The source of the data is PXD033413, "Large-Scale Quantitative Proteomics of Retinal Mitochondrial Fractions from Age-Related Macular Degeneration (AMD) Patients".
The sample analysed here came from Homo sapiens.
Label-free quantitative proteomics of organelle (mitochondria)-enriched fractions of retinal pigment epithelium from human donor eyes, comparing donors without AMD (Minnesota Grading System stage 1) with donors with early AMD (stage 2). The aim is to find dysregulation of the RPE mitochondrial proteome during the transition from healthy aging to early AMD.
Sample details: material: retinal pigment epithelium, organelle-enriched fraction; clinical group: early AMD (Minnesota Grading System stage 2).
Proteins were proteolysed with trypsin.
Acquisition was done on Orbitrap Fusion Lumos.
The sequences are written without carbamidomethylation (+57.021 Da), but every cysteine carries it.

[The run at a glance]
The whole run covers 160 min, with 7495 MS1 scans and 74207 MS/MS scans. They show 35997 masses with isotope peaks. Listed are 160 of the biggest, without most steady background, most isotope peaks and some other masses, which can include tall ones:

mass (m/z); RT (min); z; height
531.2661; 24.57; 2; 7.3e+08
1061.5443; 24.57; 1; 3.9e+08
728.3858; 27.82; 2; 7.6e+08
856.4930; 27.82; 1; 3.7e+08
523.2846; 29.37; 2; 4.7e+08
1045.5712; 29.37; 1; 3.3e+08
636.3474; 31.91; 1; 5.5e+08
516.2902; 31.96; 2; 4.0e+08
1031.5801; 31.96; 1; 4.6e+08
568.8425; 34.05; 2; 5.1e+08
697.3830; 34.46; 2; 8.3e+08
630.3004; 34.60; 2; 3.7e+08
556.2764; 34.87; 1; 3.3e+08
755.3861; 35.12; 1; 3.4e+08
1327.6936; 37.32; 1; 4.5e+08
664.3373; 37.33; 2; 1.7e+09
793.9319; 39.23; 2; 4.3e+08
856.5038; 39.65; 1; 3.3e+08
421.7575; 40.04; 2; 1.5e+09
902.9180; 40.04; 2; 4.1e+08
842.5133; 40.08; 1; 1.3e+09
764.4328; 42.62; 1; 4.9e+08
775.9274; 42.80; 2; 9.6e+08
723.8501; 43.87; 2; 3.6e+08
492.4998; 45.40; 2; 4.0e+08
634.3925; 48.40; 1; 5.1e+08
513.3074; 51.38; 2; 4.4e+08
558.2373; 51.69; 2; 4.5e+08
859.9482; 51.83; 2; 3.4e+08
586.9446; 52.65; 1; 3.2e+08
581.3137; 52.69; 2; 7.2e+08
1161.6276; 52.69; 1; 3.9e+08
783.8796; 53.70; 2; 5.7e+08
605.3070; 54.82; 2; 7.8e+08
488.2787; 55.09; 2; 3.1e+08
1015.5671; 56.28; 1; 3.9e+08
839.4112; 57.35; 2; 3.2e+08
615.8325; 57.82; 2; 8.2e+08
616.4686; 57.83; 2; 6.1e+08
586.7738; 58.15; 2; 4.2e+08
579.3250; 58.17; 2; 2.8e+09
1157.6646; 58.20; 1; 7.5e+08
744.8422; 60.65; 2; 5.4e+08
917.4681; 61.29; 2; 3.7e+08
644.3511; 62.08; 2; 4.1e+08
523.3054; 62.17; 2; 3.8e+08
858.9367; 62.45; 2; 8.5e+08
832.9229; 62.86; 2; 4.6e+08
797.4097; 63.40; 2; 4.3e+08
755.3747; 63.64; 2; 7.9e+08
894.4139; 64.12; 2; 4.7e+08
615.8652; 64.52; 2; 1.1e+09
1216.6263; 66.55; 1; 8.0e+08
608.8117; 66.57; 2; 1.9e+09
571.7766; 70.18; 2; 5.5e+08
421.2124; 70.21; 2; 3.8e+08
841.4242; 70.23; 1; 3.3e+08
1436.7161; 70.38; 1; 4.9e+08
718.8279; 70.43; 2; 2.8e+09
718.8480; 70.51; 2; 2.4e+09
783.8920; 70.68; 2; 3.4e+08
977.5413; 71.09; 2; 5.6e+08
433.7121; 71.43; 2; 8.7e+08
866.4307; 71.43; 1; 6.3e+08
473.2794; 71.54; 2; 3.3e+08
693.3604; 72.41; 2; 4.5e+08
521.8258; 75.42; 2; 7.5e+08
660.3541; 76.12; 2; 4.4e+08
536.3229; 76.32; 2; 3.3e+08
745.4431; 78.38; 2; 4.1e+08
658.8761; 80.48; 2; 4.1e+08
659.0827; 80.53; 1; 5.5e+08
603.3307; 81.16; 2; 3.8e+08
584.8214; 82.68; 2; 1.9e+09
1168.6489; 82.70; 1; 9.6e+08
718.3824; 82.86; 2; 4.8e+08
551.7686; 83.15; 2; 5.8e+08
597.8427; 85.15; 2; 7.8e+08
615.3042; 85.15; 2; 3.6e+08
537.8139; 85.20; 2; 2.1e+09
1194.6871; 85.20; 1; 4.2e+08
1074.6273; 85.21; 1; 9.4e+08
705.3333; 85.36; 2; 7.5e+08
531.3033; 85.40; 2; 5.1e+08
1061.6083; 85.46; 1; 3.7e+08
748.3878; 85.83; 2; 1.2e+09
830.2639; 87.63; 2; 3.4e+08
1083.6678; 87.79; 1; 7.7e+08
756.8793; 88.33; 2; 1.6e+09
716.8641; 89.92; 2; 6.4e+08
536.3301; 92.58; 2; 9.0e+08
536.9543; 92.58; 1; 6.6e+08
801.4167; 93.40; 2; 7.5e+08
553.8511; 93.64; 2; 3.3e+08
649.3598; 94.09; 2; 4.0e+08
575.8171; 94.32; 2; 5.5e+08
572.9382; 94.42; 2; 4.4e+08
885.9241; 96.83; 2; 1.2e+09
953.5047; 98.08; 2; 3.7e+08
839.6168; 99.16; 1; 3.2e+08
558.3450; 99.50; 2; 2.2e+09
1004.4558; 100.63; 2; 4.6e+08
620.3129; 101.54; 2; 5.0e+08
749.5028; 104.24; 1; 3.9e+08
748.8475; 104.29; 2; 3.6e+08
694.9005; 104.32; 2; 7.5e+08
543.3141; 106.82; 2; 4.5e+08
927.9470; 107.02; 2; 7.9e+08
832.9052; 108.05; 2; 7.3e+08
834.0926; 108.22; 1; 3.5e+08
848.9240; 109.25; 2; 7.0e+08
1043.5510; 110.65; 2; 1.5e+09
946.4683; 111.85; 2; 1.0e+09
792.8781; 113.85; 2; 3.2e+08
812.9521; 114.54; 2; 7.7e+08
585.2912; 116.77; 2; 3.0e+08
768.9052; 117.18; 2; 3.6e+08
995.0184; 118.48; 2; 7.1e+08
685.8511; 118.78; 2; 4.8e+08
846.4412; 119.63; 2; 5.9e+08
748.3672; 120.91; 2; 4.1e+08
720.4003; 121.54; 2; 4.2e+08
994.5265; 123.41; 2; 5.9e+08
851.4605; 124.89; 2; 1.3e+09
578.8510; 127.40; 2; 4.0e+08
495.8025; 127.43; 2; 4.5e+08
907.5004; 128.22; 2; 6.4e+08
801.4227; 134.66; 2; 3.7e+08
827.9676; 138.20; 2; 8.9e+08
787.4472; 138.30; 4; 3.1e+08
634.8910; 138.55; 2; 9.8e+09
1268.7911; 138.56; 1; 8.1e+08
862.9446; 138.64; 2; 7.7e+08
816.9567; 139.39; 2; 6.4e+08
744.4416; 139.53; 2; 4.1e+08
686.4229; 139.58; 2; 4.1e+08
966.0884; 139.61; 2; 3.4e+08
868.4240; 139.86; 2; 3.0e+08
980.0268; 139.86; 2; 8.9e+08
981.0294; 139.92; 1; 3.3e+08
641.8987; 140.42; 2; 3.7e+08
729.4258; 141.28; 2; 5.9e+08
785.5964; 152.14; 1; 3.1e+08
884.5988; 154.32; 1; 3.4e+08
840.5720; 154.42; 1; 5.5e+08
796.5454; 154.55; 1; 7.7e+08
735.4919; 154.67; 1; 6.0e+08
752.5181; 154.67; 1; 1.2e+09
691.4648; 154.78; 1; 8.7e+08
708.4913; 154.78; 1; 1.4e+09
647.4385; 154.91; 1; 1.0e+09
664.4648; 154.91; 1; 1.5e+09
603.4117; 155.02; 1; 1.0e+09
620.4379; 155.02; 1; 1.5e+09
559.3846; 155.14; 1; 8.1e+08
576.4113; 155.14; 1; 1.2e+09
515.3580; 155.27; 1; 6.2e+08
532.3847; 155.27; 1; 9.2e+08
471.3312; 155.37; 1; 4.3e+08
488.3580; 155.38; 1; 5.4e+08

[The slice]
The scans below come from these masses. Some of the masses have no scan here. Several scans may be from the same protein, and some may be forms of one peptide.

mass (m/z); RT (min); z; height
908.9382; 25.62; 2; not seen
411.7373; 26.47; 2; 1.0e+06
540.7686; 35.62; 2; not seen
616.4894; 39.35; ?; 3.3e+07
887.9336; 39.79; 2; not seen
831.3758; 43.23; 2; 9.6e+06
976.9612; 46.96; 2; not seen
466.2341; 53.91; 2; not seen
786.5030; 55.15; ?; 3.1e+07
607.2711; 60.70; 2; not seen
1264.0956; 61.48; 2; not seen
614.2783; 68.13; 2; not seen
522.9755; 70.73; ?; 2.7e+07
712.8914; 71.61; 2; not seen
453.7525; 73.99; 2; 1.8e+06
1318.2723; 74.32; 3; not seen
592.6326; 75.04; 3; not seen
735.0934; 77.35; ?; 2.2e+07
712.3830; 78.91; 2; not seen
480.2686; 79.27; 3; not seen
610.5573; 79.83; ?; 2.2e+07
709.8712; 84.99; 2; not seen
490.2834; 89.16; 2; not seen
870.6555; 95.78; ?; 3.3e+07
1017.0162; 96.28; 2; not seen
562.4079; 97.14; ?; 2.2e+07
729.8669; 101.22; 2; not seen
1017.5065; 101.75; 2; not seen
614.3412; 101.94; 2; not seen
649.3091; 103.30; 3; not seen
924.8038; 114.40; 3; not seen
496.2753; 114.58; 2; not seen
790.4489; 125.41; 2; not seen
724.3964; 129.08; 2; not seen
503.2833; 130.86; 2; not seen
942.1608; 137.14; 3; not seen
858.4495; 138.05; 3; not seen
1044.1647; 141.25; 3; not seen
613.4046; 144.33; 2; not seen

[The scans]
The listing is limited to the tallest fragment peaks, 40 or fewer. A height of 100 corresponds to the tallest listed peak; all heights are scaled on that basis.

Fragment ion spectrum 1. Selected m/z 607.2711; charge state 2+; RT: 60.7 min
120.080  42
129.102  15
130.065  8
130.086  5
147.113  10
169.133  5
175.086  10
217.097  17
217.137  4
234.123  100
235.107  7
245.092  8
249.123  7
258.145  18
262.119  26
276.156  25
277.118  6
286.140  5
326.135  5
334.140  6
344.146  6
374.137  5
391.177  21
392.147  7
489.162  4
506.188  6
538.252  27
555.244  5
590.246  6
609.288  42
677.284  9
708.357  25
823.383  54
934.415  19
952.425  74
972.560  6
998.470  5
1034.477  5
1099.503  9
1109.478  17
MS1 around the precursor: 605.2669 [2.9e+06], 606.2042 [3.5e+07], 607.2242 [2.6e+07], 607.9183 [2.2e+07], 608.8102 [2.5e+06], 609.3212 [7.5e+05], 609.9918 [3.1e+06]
Suggested sequence: NFEDVAFDEK
Estimated probability: 0.99
Fragment assignments:
m/z 147.113: y1
m/z 276.156: y2
m/z 538.252: y4
m/z 609.288: y5
m/z 708.357: y6
m/z 823.383: y7
m/z 952.425: y8
m/z 1099.503: y9
m/z 262.119: b2
m/z 506.188: b4
m/z 129.102: y1-H2O
m/z 130.086: y1-NH3
m/z 258.145: y2-H2O
m/z 934.415: y8-H2O
m/z 245.092: b2-NH3
m/z 374.137: b3-NH3
m/z 489.162: b4-NH3
m/z 234.123: a2
m/z 249.123: FE-CO internal
m/z 277.118: FE internal
m/z 286.140: DVA internal
m/z 326.135: EDV-H2O internal
m/z 334.140: AFD internal
m/z 344.146: EDV internal
m/z 392.147: FED internal
m/z 120.080: imm(F)

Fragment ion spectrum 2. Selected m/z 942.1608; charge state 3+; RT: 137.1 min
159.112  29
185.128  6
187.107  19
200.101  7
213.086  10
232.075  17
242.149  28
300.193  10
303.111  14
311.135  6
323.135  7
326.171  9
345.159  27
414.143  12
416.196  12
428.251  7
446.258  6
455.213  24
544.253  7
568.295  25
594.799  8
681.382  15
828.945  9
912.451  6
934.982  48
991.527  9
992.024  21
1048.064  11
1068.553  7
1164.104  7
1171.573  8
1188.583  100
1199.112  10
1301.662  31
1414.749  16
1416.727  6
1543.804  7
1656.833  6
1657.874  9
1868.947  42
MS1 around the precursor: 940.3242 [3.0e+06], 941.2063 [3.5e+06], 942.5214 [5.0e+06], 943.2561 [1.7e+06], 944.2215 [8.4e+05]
Suggested sequence: SVIQACALLPDLEILPSGDRTEIGEK
Estimated probability: 0.90
Fragment assignments:
m/z 446.258: y4
m/z 1188.583: y11
m/z 594.799: y11²⁺
m/z 1301.662: y12
m/z 1414.749: y13
m/z 1543.804: y14
m/z 828.945: y15²⁺
m/z 1868.947: y17
m/z 934.982: y17²⁺
m/z 991.527: y18²⁺
m/z 1048.064: y19²⁺
m/z 1199.112: y22²⁺
m/z 187.107: b2
m/z 300.193: b3
m/z 428.251: b4
m/z 1171.573: y11-NH3
m/z 159.112: a2
m/z 185.128: AL internal
m/z 200.101: QA internal
m/z 213.086: PD internal
m/z 232.075: AC internal
m/z 242.149: IQ internal
m/z 303.111: ACA internal
m/z 326.171: LPD internal
m/z 345.159: CAL internal
m/z 416.196: ACAL internal
m/z 455.213: PDLE internal
m/z 568.295: PDLEI internal
m/z 681.382: PDLEIL internal

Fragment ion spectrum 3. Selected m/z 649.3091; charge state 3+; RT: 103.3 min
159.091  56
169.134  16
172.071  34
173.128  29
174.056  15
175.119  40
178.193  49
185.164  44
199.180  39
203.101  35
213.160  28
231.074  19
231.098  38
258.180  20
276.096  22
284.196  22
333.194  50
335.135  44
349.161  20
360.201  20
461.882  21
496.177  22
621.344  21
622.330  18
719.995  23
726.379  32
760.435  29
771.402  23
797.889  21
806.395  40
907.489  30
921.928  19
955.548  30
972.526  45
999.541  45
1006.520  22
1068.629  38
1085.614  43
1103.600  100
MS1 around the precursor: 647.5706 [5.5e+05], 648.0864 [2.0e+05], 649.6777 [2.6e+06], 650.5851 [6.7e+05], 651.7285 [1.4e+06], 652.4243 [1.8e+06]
Suggested sequence: NGYCPNHPVIQWFWK
Estimated probability: 0.90
Fragment assignments:
m/z 333.194: y2
m/z 907.489: y6
m/z 1103.600: y8
m/z 726.379: y11²⁺
m/z 806.395: y12²⁺
m/z 172.071: b2
m/z 335.135: b3
m/z 797.889: y12-NH3²⁺
m/z 349.161: PNH internal
m/z 159.091: imm(W)

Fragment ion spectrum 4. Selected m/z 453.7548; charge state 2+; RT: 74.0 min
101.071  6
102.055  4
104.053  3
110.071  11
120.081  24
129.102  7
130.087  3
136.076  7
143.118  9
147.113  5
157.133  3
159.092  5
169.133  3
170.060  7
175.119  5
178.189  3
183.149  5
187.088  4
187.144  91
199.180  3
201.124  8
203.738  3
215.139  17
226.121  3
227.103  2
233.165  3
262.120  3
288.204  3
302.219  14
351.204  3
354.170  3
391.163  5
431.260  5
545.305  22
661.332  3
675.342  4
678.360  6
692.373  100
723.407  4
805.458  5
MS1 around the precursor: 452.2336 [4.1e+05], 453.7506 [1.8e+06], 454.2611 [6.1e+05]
Suggested sequence: TLFNE(me)LR
Estimated probability: 0.85
Fragment assignments:
m/z 175.119: y1
m/z 288.204: y2
m/z 431.260: y3
m/z 545.305: y4
m/z 692.373: y5
m/z 805.458: y6
m/z 215.139: b2
m/z 675.342: y5-NH3
m/z 187.144: a2
m/z 262.120: FN internal
m/z 120.081: imm(F)

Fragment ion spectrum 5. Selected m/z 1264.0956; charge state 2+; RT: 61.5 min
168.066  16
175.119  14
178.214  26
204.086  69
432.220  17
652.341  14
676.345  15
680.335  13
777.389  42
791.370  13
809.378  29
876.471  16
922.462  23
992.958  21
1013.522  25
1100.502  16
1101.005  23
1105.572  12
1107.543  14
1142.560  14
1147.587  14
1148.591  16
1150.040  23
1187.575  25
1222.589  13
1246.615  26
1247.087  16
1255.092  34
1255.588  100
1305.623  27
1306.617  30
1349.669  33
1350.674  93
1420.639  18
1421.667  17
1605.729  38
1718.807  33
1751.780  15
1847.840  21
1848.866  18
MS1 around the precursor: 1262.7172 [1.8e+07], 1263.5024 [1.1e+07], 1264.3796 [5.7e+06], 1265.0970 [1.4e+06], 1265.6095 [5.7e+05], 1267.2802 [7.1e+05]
Suggested sequence: EVVAGSHELGQDYEHVTMLQER
Estimated probability: 0.99
Fragment assignments:
m/z 175.119: y1
m/z 432.220: y3
m/z 676.345: y5
m/z 777.389: y6
m/z 876.471: y7
m/z 1013.522: y8
m/z 1142.560: y9
m/z 1305.623: y10
m/z 1420.639: y11
m/z 1605.729: y13
m/z 1718.807: y14
m/z 1847.840: y15
m/z 992.958: y16²⁺
m/z 1100.502: y19²⁺
m/z 1150.040: y20²⁺
m/z 680.335: b7
m/z 809.378: b8
m/z 922.462: b9
m/z 1107.543: b11
m/z 791.370: b8-H2O
m/z 652.341: a7
m/z 1255.092: p-H2O²⁺
m/z 1255.588: p-NH3²⁺
m/z 1101.005: y19²⁺ iso1
m/z 1306.617: y10 iso1

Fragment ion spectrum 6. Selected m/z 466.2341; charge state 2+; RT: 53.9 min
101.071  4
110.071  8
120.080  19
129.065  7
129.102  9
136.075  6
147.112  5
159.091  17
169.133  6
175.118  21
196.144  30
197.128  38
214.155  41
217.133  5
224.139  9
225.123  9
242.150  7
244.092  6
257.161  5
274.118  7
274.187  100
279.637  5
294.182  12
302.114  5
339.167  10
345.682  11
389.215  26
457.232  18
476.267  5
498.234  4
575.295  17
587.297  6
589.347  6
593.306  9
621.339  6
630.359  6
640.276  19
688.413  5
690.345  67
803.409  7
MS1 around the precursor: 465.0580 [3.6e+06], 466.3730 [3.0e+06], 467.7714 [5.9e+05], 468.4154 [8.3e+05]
Suggested sequence: QLDWDVR
Estimated probability: 0.99
Fragment assignments:
m/z 175.118: y1
m/z 274.187: y2
m/z 389.215: y3
m/z 575.295: y4
m/z 803.409: y6
m/z 242.150: b2
m/z 257.161: y2-NH3
m/z 279.637: y4-NH3²⁺
m/z 224.139: b2-H2O
m/z 225.123: b2-NH3
m/z 339.167: b3-H2O
m/z 640.276: b5-H2O
m/z 101.071: a1
m/z 214.155: a2
m/z 457.232: p-H2O²⁺
m/z 274.118: DW-CO internal
m/z 302.114: DW internal
m/z 159.091: imm(W)

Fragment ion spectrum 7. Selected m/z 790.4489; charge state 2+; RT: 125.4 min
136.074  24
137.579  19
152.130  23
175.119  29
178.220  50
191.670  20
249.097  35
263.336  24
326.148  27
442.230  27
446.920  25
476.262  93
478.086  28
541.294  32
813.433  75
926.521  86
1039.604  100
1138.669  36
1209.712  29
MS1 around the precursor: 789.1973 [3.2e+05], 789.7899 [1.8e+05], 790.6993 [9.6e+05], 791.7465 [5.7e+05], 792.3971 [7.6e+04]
Suggested sequence: AGIEAVLLSLHPGFR
Estimated probability: 0.99
Fragment assignments:
m/z 175.119: y1
m/z 476.262: y4
m/z 813.433: y7
m/z 926.521: y8
m/z 1039.604: y9
m/z 1138.669: y10
m/z 1209.712: y11
m/z 442.230: b5
m/z 541.294: b6

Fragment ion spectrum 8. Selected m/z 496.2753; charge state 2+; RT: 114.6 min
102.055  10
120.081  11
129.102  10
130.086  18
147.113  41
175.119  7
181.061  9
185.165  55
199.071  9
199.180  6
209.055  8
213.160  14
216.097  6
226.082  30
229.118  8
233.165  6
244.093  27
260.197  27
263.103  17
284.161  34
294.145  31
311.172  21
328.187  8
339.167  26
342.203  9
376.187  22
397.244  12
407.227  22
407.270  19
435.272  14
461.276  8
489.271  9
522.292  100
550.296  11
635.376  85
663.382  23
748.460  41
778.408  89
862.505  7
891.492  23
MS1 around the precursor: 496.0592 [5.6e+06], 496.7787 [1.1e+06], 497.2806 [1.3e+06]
Suggested sequence: ENLLDFIK
Estimated probability: 0.99
Fragment assignments:
m/z 147.113: y1
m/z 260.197: y2
m/z 407.270: y3
m/z 522.292: y4
m/z 635.376: y5
m/z 748.460: y6
m/z 862.505: y7
m/z 244.093: b2
m/z 129.102: y1-H2O
m/z 130.086: y1-NH3
m/z 226.082: b2-H2O
m/z 339.167: b3-H2O
m/z 102.055: a1
m/z 216.097: a2
m/z 229.118: LD internal
m/z 263.103: DF internal
m/z 342.203: LLD internal
m/z 376.187: LDF internal
m/z 489.271: LLDF internal
m/z 120.081: imm(F)
Likely interfering peptide: VLDLDLFR (2+, m/z 495.78): y1 175.119, b2 213.160, b3 328.187, y3 435.272, y4 550.296, y5 663.382, y6 778.408, y7 891.492

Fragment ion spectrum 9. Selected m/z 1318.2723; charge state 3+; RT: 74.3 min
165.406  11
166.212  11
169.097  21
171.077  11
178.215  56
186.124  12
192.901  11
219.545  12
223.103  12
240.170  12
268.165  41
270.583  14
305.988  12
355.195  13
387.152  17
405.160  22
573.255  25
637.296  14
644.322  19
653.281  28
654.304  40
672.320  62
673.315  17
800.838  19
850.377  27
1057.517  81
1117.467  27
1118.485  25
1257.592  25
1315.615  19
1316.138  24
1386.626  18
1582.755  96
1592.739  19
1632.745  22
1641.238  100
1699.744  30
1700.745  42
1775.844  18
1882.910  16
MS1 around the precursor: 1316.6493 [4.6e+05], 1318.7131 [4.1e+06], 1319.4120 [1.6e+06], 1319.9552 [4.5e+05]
Suggested sequence: STSEPAVPPEEAEPHTEPEEQVPVEAEPQNIE(me)DEAK
Estimated probability: 0.15
Also possible: STSEPAVPPEEAEPHTEPEEQVPVEAEPQNIEDE(me)AK [0.15]; STSEPAVPPEEAEPHTEPEEQVPVEAEPQNIED(me)EAK [0.10]
Same sequence; the site is what is uncertain.
Fragment assignments for the first candidate:
m/z 1057.517: y9
m/z 1257.592: y11
m/z 1386.626: y12
m/z 1582.755: y14
m/z 1592.739: y28²⁺
m/z 1641.238: y29²⁺
m/z 405.160: b4
m/z 573.255: b6
m/z 672.320: b7
m/z 223.103: y4-NH3²⁺
m/z 1632.745: y29-NH3²⁺
m/z 171.077: b2-H2O
m/z 387.152: b4-H2O
m/z 654.304: b7-H2O
m/z 644.322: a7
m/z 169.097: PA internal
m/z 268.165: PAV internal
m/z 653.281: PPEEAE internal

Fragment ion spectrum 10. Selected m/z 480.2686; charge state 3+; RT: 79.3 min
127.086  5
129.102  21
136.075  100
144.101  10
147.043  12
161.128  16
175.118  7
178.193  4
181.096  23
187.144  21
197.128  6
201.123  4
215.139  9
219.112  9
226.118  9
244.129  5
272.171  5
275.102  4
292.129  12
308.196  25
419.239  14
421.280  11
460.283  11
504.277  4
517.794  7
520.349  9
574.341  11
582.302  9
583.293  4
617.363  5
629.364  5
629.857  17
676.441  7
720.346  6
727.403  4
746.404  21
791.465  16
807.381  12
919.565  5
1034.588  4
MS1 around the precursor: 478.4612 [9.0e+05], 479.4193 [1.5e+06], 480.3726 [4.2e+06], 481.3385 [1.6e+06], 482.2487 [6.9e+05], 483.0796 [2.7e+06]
Suggested sequence: no confident match

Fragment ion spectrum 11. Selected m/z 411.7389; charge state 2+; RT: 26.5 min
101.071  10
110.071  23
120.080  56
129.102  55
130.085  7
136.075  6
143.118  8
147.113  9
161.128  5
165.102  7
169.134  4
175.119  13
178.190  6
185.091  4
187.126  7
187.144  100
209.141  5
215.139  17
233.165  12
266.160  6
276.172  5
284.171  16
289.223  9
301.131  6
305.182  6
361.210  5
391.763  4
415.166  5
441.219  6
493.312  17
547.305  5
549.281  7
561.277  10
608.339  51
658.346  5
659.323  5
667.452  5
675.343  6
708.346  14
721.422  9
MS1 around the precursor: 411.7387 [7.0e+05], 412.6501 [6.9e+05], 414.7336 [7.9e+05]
Suggested sequence: TLDGFK(me)K
Estimated probability: 0.90
Fragment assignments:
m/z 147.113: y1
m/z 289.223: y2
m/z 493.312: y4
m/z 608.339: y5
m/z 721.422: y6
m/z 215.139: b2
m/z 129.102: y1-H2O
m/z 130.085: y1-NH3
m/z 187.144: a2
m/z 120.080: imm(F)

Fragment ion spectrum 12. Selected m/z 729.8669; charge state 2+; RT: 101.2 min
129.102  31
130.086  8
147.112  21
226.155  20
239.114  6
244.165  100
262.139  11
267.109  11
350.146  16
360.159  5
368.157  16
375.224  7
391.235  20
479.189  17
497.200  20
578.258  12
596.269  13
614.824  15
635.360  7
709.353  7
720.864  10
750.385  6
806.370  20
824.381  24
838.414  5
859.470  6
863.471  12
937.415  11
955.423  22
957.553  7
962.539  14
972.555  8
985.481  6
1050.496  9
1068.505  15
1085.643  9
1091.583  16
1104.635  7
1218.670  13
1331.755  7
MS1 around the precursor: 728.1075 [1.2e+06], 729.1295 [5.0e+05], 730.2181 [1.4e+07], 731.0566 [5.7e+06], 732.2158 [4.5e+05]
Suggested sequence: ETHEVLDMLFPK
Estimated probability: 0.99
Fragment assignments:
m/z 147.112: y1
m/z 244.165: y2
m/z 391.235: y3
m/z 635.360: y5
m/z 750.385: y6
m/z 863.471: y7
m/z 962.539: y8
m/z 1091.583: y9
m/z 614.824: y10²⁺
m/z 368.157: b3
m/z 497.200: b4
m/z 596.269: b5
m/z 709.353: b6
m/z 824.381: b7
m/z 955.423: b8
m/z 1068.505: b9
m/z 129.102: y1-H2O
m/z 130.086: y1-NH3
m/z 226.155: y2-H2O
m/z 350.146: b3-H2O
m/z 479.189: b4-H2O
m/z 578.258: b5-H2O
m/z 806.370: b7-H2O
m/z 937.415: b8-H2O
m/z 1050.496: b9-H2O
m/z 720.864: p-H2O²⁺
m/z 239.114: TH internal
m/z 267.109: HE internal
m/z 360.159: LDM internal

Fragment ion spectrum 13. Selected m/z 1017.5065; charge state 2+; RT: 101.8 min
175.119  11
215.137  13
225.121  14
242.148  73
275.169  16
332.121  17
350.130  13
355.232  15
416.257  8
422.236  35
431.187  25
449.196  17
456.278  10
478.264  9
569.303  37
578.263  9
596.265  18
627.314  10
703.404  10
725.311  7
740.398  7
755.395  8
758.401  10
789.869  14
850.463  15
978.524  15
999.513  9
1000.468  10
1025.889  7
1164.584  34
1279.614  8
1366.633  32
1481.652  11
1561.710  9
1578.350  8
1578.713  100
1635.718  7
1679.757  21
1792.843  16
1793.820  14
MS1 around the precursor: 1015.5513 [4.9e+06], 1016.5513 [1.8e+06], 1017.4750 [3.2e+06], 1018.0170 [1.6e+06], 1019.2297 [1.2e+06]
Suggested sequence: LQITPDSN(deam)GEQFSSLIQR
Estimated probability: 0.99
Fragment assignments:
m/z 175.119: y1
m/z 416.257: y3
m/z 703.404: y6
m/z 850.463: y7
m/z 978.524: y8
m/z 1164.584: y10
m/z 1279.614: y11
m/z 1366.633: y12
m/z 1481.652: y13
m/z 1578.713: y14
m/z 789.869: y14²⁺
m/z 1679.757: y15
m/z 1792.843: y16
m/z 242.148: b2
m/z 355.232: b3
m/z 456.278: b4
m/z 755.395: b7
m/z 1561.710: y14-NH3
m/z 225.121: b2-NH3
m/z 215.137: IT internal

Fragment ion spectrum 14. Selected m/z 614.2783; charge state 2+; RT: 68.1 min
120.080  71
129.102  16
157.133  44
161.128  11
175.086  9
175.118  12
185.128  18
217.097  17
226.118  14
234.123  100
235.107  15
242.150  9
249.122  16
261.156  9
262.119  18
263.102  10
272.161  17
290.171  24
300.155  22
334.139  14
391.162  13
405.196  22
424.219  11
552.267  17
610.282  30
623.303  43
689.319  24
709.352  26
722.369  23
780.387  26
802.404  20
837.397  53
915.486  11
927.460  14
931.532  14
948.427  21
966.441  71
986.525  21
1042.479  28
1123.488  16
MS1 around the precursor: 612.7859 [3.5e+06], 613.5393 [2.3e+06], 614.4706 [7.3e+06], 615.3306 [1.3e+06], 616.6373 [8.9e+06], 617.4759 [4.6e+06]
Against scan 1, the neutral mass is about 14.01 Da heavier. Recurring here: scan 1's b2. Moved by the same mass: that scan's y2 to 290.171, y4 to 552.267, y5 to 623.303, y6 to 722.369, y7 to 837.397.
Suggested sequence: NFEDVAFDE(me)K
Estimated probability: 0.85
Fragment assignments:
m/z 290.171: y2
m/z 405.196: y3
m/z 552.267: y4
m/z 623.303: y5
m/z 722.369: y6
m/z 837.397: y7
m/z 966.441: y8
m/z 262.119: b2
m/z 391.162: b3
m/z 129.102: y1-H2O
m/z 272.161: y2-H2O
m/z 948.427: y8-H2O
m/z 234.123: a2
m/z 235.107: FD-CO internal
m/z 263.102: FD internal
m/z 334.139: AFD internal
m/z 120.080: imm(F)

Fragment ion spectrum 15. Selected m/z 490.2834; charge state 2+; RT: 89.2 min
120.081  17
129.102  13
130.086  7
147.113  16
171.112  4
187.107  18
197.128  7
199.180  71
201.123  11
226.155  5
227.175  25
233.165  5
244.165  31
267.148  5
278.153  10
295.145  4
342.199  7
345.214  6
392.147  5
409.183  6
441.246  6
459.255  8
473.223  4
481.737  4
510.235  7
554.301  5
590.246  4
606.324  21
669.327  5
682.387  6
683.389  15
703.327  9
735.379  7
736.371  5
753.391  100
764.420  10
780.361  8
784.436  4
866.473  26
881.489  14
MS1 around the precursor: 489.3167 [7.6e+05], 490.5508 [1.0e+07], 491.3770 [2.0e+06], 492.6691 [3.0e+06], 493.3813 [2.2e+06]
Suggested sequence: ILFFNTPK
Estimated probability: 0.99
Fragment assignments:
m/z 147.113: y1
m/z 244.165: y2
m/z 345.214: y3
m/z 459.255: y4
m/z 606.324: y5
m/z 753.391: y6
m/z 866.473: y7
m/z 227.175: b2
m/z 129.102: y1-H2O
m/z 130.086: y1-NH3
m/z 226.155: y2-H2O
m/z 441.246: y4-H2O
m/z 735.379: y6-H2O
m/z 736.371: y6-NH3
m/z 199.180: a2
m/z 267.148: FF-CO internal
m/z 295.145: FF internal
m/z 409.183: FFN internal
m/z 510.235: FFNT internal
m/z 120.081: imm(F)

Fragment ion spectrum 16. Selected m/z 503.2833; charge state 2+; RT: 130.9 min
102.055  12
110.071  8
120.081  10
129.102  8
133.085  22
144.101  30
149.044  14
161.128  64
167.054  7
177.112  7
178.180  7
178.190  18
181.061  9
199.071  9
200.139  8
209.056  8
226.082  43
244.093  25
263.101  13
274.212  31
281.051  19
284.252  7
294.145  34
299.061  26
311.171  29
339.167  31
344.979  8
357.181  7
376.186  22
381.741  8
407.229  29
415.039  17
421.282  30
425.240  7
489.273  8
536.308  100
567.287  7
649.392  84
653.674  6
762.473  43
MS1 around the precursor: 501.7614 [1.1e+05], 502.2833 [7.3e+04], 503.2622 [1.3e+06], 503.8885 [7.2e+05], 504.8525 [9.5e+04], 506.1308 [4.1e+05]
Suggested sequence: not identified

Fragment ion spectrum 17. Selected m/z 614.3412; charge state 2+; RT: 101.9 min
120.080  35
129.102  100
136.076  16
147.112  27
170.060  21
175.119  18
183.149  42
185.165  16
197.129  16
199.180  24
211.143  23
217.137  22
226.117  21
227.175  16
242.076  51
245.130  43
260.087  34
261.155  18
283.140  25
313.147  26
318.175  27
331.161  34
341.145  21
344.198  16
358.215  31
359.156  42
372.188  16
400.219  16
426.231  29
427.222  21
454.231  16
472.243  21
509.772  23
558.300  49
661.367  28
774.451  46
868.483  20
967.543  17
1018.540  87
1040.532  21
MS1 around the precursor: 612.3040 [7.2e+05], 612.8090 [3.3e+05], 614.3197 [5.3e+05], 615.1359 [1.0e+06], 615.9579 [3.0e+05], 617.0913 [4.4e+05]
Suggested sequence: unassigned

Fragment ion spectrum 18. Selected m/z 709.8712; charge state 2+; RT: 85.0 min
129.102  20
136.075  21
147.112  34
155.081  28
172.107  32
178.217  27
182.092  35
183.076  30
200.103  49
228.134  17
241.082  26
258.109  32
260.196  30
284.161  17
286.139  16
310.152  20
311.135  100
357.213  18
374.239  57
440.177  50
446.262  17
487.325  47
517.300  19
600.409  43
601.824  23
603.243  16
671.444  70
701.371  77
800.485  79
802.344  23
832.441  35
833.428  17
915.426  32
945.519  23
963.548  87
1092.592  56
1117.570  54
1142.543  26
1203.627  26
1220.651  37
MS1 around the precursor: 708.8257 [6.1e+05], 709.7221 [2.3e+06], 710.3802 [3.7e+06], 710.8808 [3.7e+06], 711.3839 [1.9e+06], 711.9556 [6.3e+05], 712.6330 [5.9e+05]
Suggested sequence: STLGDLDTVAGLEK
Estimated probability: 0.90
Fragment assignments:
m/z 147.112: y1
m/z 446.262: y4
m/z 517.300: y5
m/z 832.441: y8
m/z 945.519: y9
m/z 1117.570: y11
m/z 129.102: y1-H2O
m/z 284.161: b3-H2O
m/z 701.371: p-NH3²⁺
Likely interfering peptide: QAQEYEALLNIK (2+, m/z 710.38): b2 200.103, y2 260.196, y3 374.239, y4 487.325, y5 600.409, y6 671.444, y7 800.485, y8 963.548, y9 1092.592, y10 1220.651

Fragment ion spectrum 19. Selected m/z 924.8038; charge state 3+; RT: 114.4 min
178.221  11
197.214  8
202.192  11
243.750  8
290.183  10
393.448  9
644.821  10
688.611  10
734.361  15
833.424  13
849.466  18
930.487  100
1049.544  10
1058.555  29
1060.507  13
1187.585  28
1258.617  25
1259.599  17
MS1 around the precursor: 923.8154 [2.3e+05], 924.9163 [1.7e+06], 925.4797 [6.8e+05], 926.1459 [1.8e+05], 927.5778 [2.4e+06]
Suggested sequence: QKEVNENFAIDLIAEQPVSEVETR(me)
Estimated probability: 0.15
Also possible: QKEVNENFAIDLIAEQPVSE(me)VETR [0.10]; QKEVNENFAIDLIAEQPVSEVE(me)TR [0.10]
Same sequence; the site is what is uncertain.
Fragment assignments for the first candidate:
m/z 290.183: y2
m/z 734.361: y6
m/z 833.424: y7
m/z 930.487: y8
m/z 1058.555: y9
m/z 1187.585: y10
m/z 1258.617: y11
m/z 1060.507: b9
m/z 644.821: b11²⁺

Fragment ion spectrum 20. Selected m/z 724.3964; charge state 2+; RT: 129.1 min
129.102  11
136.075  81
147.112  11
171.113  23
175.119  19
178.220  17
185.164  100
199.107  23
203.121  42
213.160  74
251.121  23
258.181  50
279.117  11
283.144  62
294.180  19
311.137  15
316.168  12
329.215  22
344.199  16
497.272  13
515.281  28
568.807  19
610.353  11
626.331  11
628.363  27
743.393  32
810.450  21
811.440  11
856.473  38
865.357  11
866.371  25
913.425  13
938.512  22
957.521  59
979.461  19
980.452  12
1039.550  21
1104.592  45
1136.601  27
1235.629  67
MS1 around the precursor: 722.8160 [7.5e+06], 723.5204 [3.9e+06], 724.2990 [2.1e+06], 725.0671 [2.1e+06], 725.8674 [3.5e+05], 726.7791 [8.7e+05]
Suggested sequence: not identified

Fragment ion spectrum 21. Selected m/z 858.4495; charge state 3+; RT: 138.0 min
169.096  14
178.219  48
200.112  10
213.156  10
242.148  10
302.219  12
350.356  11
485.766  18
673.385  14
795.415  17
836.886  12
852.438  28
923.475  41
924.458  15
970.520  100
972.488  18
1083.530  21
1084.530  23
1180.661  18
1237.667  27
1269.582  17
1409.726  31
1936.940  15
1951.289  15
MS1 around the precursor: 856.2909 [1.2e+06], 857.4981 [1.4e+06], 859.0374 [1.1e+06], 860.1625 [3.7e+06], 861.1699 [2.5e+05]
Suggested sequence: AATHGLMLGALQGDGPLPAELEELR(me)
Estimated probability: 0.25
Also possible: AATHGLMLGALQGDGPLPAELE(me)ELR [0.05]; AATHGLMLGALQGDGPLPAELEE(me)LR [0.05]
Same sequence; the site is what is uncertain.
Fragment assignments for the first candidate:
m/z 302.219: y2
m/z 673.385: y5
m/z 970.520: y8
m/z 485.766: y8²⁺
m/z 1180.661: y10
m/z 1237.667: y11
m/z 1409.726: y13
m/z 795.415: b8
m/z 852.438: b9
m/z 923.475: b10
m/z 169.096: PA internal
m/z 242.148: LQ internal

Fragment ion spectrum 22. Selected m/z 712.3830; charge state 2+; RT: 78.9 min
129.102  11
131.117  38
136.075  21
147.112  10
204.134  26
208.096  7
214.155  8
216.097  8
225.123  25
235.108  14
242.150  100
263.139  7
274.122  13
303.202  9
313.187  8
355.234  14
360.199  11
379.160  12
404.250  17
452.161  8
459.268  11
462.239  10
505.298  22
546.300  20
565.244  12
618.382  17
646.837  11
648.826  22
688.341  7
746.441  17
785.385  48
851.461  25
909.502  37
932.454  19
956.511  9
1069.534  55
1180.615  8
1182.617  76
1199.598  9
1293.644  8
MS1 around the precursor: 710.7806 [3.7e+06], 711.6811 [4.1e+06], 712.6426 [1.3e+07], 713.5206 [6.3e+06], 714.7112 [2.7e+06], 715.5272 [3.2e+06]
Suggested sequence: LQLCYQLTTVGK
Estimated probability: 0.99
Fragment assignments:
m/z 147.112: y1
m/z 204.134: y2
m/z 303.202: y3
m/z 404.250: y4
m/z 505.298: y5
m/z 618.382: y6
m/z 746.441: y7
m/z 909.502: y8
m/z 1069.534: y9
m/z 1182.617: y10
m/z 242.150: b2
m/z 355.234: b3
m/z 129.102: y1-H2O
m/z 1293.644: y11-NH3
m/z 646.837: y11-H2O²⁺
m/z 225.123: b2-NH3
m/z 214.155: a2
m/z 274.122: LC internal
m/z 452.161: CYQ internal
m/z 565.244: QLCY internal
m/z 136.075: imm(Y)

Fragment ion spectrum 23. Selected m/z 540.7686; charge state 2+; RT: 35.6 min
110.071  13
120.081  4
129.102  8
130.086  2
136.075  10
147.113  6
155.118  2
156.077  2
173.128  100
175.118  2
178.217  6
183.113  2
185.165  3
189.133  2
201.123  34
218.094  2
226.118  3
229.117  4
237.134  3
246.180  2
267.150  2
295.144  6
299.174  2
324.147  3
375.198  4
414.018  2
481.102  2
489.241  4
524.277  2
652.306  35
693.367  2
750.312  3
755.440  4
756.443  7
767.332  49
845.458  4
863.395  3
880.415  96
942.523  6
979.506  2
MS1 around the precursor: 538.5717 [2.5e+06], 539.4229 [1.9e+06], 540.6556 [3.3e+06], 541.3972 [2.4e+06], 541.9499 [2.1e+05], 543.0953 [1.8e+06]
Suggested sequence: TVIDYNGE(me)R
Estimated probability: 0.75
Also possible: TVIDYNGER(me) [0.10]
Same sequence; the site is what is uncertain.
Fragment assignments for the first candidate:
m/z 175.118: y1
m/z 375.198: y3
m/z 489.241: y4
m/z 652.306: y5
m/z 767.332: y6
m/z 880.415: y7
m/z 201.123: b2
m/z 863.395: y7-NH3
m/z 183.113: b2-H2O
m/z 173.128: a2
m/z 229.117: ID internal
m/z 136.075: imm(Y)

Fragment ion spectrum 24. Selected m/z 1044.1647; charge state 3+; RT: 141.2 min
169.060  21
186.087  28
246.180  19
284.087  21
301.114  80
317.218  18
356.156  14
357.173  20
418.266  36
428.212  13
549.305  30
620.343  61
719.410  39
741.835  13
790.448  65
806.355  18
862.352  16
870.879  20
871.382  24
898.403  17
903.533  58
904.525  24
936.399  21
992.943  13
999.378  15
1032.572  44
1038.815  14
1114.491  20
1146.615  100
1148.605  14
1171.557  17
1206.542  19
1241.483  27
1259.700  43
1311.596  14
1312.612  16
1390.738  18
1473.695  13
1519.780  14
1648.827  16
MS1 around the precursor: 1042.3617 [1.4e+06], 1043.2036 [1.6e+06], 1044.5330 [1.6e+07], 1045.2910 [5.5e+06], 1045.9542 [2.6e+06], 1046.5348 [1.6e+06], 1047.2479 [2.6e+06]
Suggested sequence: GQDMETEAHQNKLEEMINELAVAMTAVK
Estimated probability: 0.99
Fragment assignments:
m/z 246.180: y2
m/z 317.218: y3
m/z 418.266: y4
m/z 549.305: y5
m/z 620.343: y6
m/z 719.410: y7
m/z 790.448: y8
m/z 903.533: y9
m/z 1032.572: y10
m/z 1146.615: y11
m/z 1259.700: y12
m/z 1390.738: y13
m/z 1519.780: y14
m/z 1648.827: y15
m/z 186.087: b2
m/z 301.114: b3
m/z 999.378: b9
m/z 1241.483: b11
m/z 741.835: b13²⁺
m/z 806.355: b14²⁺
m/z 870.879: b15²⁺
m/z 936.399: b16²⁺
m/z 992.943: b17²⁺
m/z 1114.491: b19²⁺
m/z 1206.542: b21²⁺
m/z 169.060: b2-NH3
m/z 284.087: b3-NH3
m/z 357.173: INE internal
m/z 428.212: NELA internal
m/z 871.382: b15²⁺ iso1

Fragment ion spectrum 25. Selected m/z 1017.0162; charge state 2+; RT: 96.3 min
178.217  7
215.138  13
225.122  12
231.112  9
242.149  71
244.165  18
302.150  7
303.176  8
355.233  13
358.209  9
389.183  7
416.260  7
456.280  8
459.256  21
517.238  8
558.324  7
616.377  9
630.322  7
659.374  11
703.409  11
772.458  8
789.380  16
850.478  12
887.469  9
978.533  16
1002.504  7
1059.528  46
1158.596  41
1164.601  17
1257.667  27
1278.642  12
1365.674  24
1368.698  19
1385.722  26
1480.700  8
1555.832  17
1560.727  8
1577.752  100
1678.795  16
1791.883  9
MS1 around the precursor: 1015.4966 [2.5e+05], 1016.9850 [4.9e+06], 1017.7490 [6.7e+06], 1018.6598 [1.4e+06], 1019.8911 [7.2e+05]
Against scan 13, this peptide measures about 0.98 Da lighter. The peaks in common include that scan's b2, b3, b4, y3, y6, y7, y8 and y10. Moved by the same mass, divided by the ion's charge: that scan's y11 to 1278.642, y12 to 1365.674, y13 to 1480.700, y14 to 1577.752, y14²⁺ to 789.380.
Suggested sequence: LQITPDSNGEQFSSLIQR
Estimated probability: 0.99
Fragment assignments:
m/z 303.176: y2
m/z 416.260: y3
m/z 616.377: y5
m/z 703.409: y6
m/z 850.478: y7
m/z 978.533: y8
m/z 1164.601: y10
m/z 1278.642: y11
m/z 1365.674: y12
m/z 1480.700: y13
m/z 1577.752: y14
m/z 789.380: y14²⁺
m/z 1678.795: y15
m/z 1791.883: y16
m/z 242.149: b2
m/z 355.233: b3
m/z 456.280: b4
m/z 1560.727: y14-NH3
m/z 225.122: b2-NH3
m/z 215.138: IT internal

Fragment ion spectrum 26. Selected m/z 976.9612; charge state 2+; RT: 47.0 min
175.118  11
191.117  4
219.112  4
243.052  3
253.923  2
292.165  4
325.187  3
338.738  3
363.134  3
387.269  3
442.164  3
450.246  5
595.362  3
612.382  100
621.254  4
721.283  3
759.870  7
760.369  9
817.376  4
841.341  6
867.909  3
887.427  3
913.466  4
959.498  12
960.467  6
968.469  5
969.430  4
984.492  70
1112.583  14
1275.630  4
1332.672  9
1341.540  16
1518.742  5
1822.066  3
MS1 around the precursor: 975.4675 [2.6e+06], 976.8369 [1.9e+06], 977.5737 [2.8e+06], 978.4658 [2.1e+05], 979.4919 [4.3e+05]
Suggested sequence: FATDGEGYKPCDPQVIR
Estimated probability: 0.99
Fragment assignments:
m/z 175.118: y1
m/z 387.269: y3
m/z 612.382: y5
m/z 887.427: y7
m/z 984.492: y8
m/z 1112.583: y9
m/z 1275.630: y10
m/z 1332.672: y11
m/z 1518.742: y13
m/z 759.870: y13²⁺
m/z 817.376: y14²⁺
m/z 867.909: y15²⁺
m/z 219.112: b2
m/z 621.254: b6
m/z 841.341: b8
m/z 969.430: b9
m/z 1341.540: b12
m/z 595.362: y5-NH3
m/z 191.117: a2
m/z 292.165: a3
m/z 325.187: PQV internal
m/z 760.369: y13²⁺ iso1

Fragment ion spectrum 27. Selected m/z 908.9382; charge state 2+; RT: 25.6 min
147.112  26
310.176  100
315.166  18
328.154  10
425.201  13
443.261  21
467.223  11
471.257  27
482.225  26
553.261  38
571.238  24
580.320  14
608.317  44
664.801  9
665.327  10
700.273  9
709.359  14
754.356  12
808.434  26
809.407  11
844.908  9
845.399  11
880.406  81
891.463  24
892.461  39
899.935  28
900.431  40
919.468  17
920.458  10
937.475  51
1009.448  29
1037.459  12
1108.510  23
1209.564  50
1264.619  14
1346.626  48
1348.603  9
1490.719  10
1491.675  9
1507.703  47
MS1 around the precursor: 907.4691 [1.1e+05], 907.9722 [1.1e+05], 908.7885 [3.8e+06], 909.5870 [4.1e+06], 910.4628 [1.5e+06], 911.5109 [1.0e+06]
Suggested sequence: KADGVHTVEPTEAGDYK
Estimated probability: 0.99
Fragment assignments:
m/z 147.112: y1
m/z 310.176: y2
m/z 425.201: y3
m/z 482.225: y4
m/z 553.261: y5
m/z 880.406: y8
m/z 1009.448: y9
m/z 1108.510: y10
m/z 1209.564: y11
m/z 1346.626: y12
m/z 315.166: b3
m/z 471.257: b5
m/z 608.317: b6
m/z 709.359: b7
m/z 808.434: b8
m/z 937.475: b9
m/z 1264.619: b12
m/z 1507.703: b15
m/z 754.356: b15²⁺
m/z 919.468: b9-H2O
m/z 443.261: a5
m/z 580.320: a6
m/z 899.935: p-H2O²⁺
m/z 900.431: p-NH3²⁺
m/z 328.154: EPT internal
m/z 467.223: HTVE internal
m/z 571.238: PTEAGD internal

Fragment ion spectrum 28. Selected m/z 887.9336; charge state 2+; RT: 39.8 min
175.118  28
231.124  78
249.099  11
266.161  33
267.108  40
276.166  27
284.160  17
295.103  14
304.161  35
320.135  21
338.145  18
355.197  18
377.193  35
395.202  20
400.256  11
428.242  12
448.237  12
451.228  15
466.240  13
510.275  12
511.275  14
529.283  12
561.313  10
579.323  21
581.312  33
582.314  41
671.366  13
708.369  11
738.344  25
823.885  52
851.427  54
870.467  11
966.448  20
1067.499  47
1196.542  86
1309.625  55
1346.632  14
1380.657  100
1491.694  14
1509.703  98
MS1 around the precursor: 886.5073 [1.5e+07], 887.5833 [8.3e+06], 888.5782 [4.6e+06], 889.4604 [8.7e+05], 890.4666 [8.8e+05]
Suggested sequence: KHEAIETDIAAYEER
Estimated probability: 0.99
Fragment assignments:
m/z 175.118: y1
m/z 304.161: y2
m/z 738.344: y6
m/z 851.427: y7
m/z 966.448: y8
m/z 1067.499: y9
m/z 1196.542: y10
m/z 1309.625: y11
m/z 1380.657: y12
m/z 1509.703: y13
m/z 823.885: y14²⁺
m/z 266.161: b2
m/z 395.202: b3
m/z 466.240: b4
m/z 579.323: b5
m/z 708.369: b6
m/z 1491.694: y13-H2O
m/z 377.193: b3-H2O
m/z 561.313: b5-H2O
m/z 249.099: HE-H2O internal
m/z 267.108: HE internal
m/z 320.135: HEA-H2O internal
m/z 338.145: HEA internal
m/z 451.228: HEAI internal

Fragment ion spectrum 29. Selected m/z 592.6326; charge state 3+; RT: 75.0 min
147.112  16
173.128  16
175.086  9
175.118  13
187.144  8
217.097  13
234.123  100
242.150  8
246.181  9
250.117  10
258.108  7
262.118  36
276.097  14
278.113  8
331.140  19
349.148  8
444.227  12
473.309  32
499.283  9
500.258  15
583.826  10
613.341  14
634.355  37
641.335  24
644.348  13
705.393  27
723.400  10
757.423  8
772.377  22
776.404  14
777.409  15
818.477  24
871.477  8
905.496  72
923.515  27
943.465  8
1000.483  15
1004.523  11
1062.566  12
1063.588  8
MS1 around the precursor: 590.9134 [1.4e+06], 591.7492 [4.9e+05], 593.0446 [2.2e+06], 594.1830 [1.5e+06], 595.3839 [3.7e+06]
Suggested sequence: RAGLNEMVEYITHSR
Estimated probability: 0.90
Fragment assignments:
m/z 175.118: y1
m/z 500.258: y4
m/z 613.341: y5
m/z 776.404: y6
m/z 1004.523: y8
m/z 641.335: b6
m/z 772.377: b7
m/z 1000.483: b9
m/z 444.227: y7-H2O²⁺

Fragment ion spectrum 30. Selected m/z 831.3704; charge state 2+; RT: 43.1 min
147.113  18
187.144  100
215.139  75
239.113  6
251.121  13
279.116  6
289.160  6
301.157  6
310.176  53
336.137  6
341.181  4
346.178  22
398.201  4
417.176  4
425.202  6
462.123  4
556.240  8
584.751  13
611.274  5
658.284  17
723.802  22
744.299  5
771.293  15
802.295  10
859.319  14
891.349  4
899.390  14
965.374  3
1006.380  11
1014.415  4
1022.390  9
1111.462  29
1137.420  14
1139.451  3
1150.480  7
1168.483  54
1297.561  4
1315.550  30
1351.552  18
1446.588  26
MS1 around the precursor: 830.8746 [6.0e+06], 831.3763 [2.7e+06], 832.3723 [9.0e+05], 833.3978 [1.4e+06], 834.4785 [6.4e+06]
Suggested sequence: not identified

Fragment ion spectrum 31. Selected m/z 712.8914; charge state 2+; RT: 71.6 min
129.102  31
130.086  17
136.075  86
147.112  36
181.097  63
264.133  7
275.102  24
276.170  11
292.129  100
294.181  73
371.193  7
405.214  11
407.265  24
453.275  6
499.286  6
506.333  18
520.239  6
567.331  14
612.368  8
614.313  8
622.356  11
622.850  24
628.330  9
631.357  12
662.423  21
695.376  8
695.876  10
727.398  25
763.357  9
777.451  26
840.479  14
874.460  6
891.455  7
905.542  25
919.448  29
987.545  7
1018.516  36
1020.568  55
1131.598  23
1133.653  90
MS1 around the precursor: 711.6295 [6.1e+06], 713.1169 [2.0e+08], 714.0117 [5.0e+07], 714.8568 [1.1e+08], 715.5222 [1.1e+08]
Suggested sequence: YQLDKDGVVLFK
Estimated probability: 0.99
Fragment assignments:
m/z 147.112: y1
m/z 294.181: y2
m/z 407.265: y3
m/z 506.333: y4
m/z 662.423: y6
m/z 777.451: y7
m/z 905.542: y8
m/z 453.275: y8²⁺
m/z 1020.568: y9
m/z 1133.653: y10
m/z 567.331: y10²⁺
m/z 631.357: y11²⁺
m/z 292.129: b2
m/z 405.214: b3
m/z 520.239: b4
m/z 763.357: b6
m/z 919.448: b8
m/z 1018.516: b9
m/z 1131.598: b10
m/z 129.102: y1-H2O
m/z 130.086: y1-NH3
m/z 276.170: y2-H2O
m/z 622.356: y11-H2O²⁺
m/z 622.850: y11-NH3²⁺
m/z 275.102: b2-NH3
m/z 264.133: a2
m/z 891.455: a8
m/z 371.193: DGVV internal
m/z 136.075: imm(Y)

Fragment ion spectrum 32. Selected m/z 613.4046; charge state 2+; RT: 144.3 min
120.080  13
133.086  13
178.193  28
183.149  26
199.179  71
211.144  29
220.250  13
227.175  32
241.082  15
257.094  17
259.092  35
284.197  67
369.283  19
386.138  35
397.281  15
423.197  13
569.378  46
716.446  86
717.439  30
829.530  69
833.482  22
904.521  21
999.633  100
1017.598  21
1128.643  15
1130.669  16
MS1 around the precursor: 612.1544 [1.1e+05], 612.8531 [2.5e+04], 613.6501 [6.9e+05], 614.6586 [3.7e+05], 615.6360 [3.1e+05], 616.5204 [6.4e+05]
Suggested sequence: LLGLLFPLLAR
Estimated probability: 0.99
Fragment assignments:
m/z 569.378: y5
m/z 716.446: y6
m/z 829.530: y7
m/z 999.633: y9
m/z 227.175: b2
m/z 284.197: b3
m/z 397.281: b4
m/z 199.179: a2
m/z 369.283: a4
m/z 183.149: PL-CO internal
m/z 211.144: PL internal
m/z 120.080: imm(F)

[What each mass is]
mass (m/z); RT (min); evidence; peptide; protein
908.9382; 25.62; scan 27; KADGVHTVEPTEAGDYK; TMED1
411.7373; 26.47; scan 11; TLDGFK(me)K; P4HB
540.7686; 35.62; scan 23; TVIDYNGE(me)R (site uncertain); P4HB
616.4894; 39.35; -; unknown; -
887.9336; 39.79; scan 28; KHEAIETDIAAYEER; SPTBN1
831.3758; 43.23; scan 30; unknown; -
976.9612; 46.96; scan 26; FATDGEGYKPCDPQVIR; SPTBN1
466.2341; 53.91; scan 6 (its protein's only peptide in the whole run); QLDWDVR; CERS6 (rests on one peptide)
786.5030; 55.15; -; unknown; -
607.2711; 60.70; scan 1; NFEDVAFDEK; P4HB
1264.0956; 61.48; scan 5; EVVAGSHELGQDYEHVTMLQER; SPTBN1
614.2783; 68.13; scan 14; NFEDVAFDE(me)K; P4HB
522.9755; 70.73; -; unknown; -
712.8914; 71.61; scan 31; YQLDKDGVVLFK; P4HB
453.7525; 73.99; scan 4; TLFNE(me)LR; TMEM33
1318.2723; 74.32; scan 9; STSEPAVPPEEAEPHTEPEEQVPVEAEPQNIE(me)DEAK (only a guess); ASPH, if the peptide is right
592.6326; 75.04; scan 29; RAGLNEMVEYITHSR; PPP2R5D
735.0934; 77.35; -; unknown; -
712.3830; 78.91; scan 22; LQLCYQLTTVGK; COPA
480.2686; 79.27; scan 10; unknown; -
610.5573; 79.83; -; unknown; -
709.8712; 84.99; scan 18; STLGDLDTVAGLEK; PDE4DIP (or a close relative)
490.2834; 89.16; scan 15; ILFFNTPK; PSMD8
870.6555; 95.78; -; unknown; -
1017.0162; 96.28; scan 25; LQITPDSNGEQFSSLIQR; NEDD4L
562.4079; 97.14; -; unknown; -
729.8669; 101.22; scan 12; ETHEVLDMLFPK; RUSF1
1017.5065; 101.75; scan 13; LQITPDSN(deam)GEQFSSLIQR; NEDD4L
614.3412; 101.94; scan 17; unknown; -
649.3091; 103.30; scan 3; NGYCPNHPVIQWFWK; NEDD4L
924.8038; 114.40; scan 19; QKEVNENFAIDLIAEQPVSEVETR(me) (only a guess); NDUFS6, if the peptide is right
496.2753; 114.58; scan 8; ENLLDFIK; P4HB
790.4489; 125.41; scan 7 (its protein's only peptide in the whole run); AGIEAVLLSLHPGFR; GDPGP1 (rests on one peptide)
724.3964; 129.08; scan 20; unknown; -
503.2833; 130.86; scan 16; unknown; -
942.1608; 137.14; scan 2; SVIQACALLPDLEILPSGDRTEIGEK; ABCC1
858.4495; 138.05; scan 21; AATHGLMLGALQGDGPLPAELEELR(me) (only a guess); RUSF1, if the peptide is right
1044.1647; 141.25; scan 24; GQDMETEAHQNKLEEMINELAVAMTAVK; TMED2
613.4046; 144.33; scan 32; LLGLLFPLLAR; IPO4

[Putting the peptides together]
- Scans 1, 8, 11, 14, 23 and 31: 5 peptides of Protein disulfide-isomerase (P4HB, P07237). These scans cover residues 196-207, 223-230, 376-385 and 453-468 of its 508 residues.
- Scans 3, 13 and 25: 2 peptides of E3 ubiquitin-protein ligase NEDD4-like (NEDD4L, Q96PU5). These scans cover residues 315-332 and 871-885 of its 975 residues.
- Scans 5, 26 and 28: 3 peptides of Spectrin beta chain, non-erythrocytic 1 (SPTBN1, Q01082). These scans cover residues 463-477, 594-610 and 1718-1739 of its 2364 residues.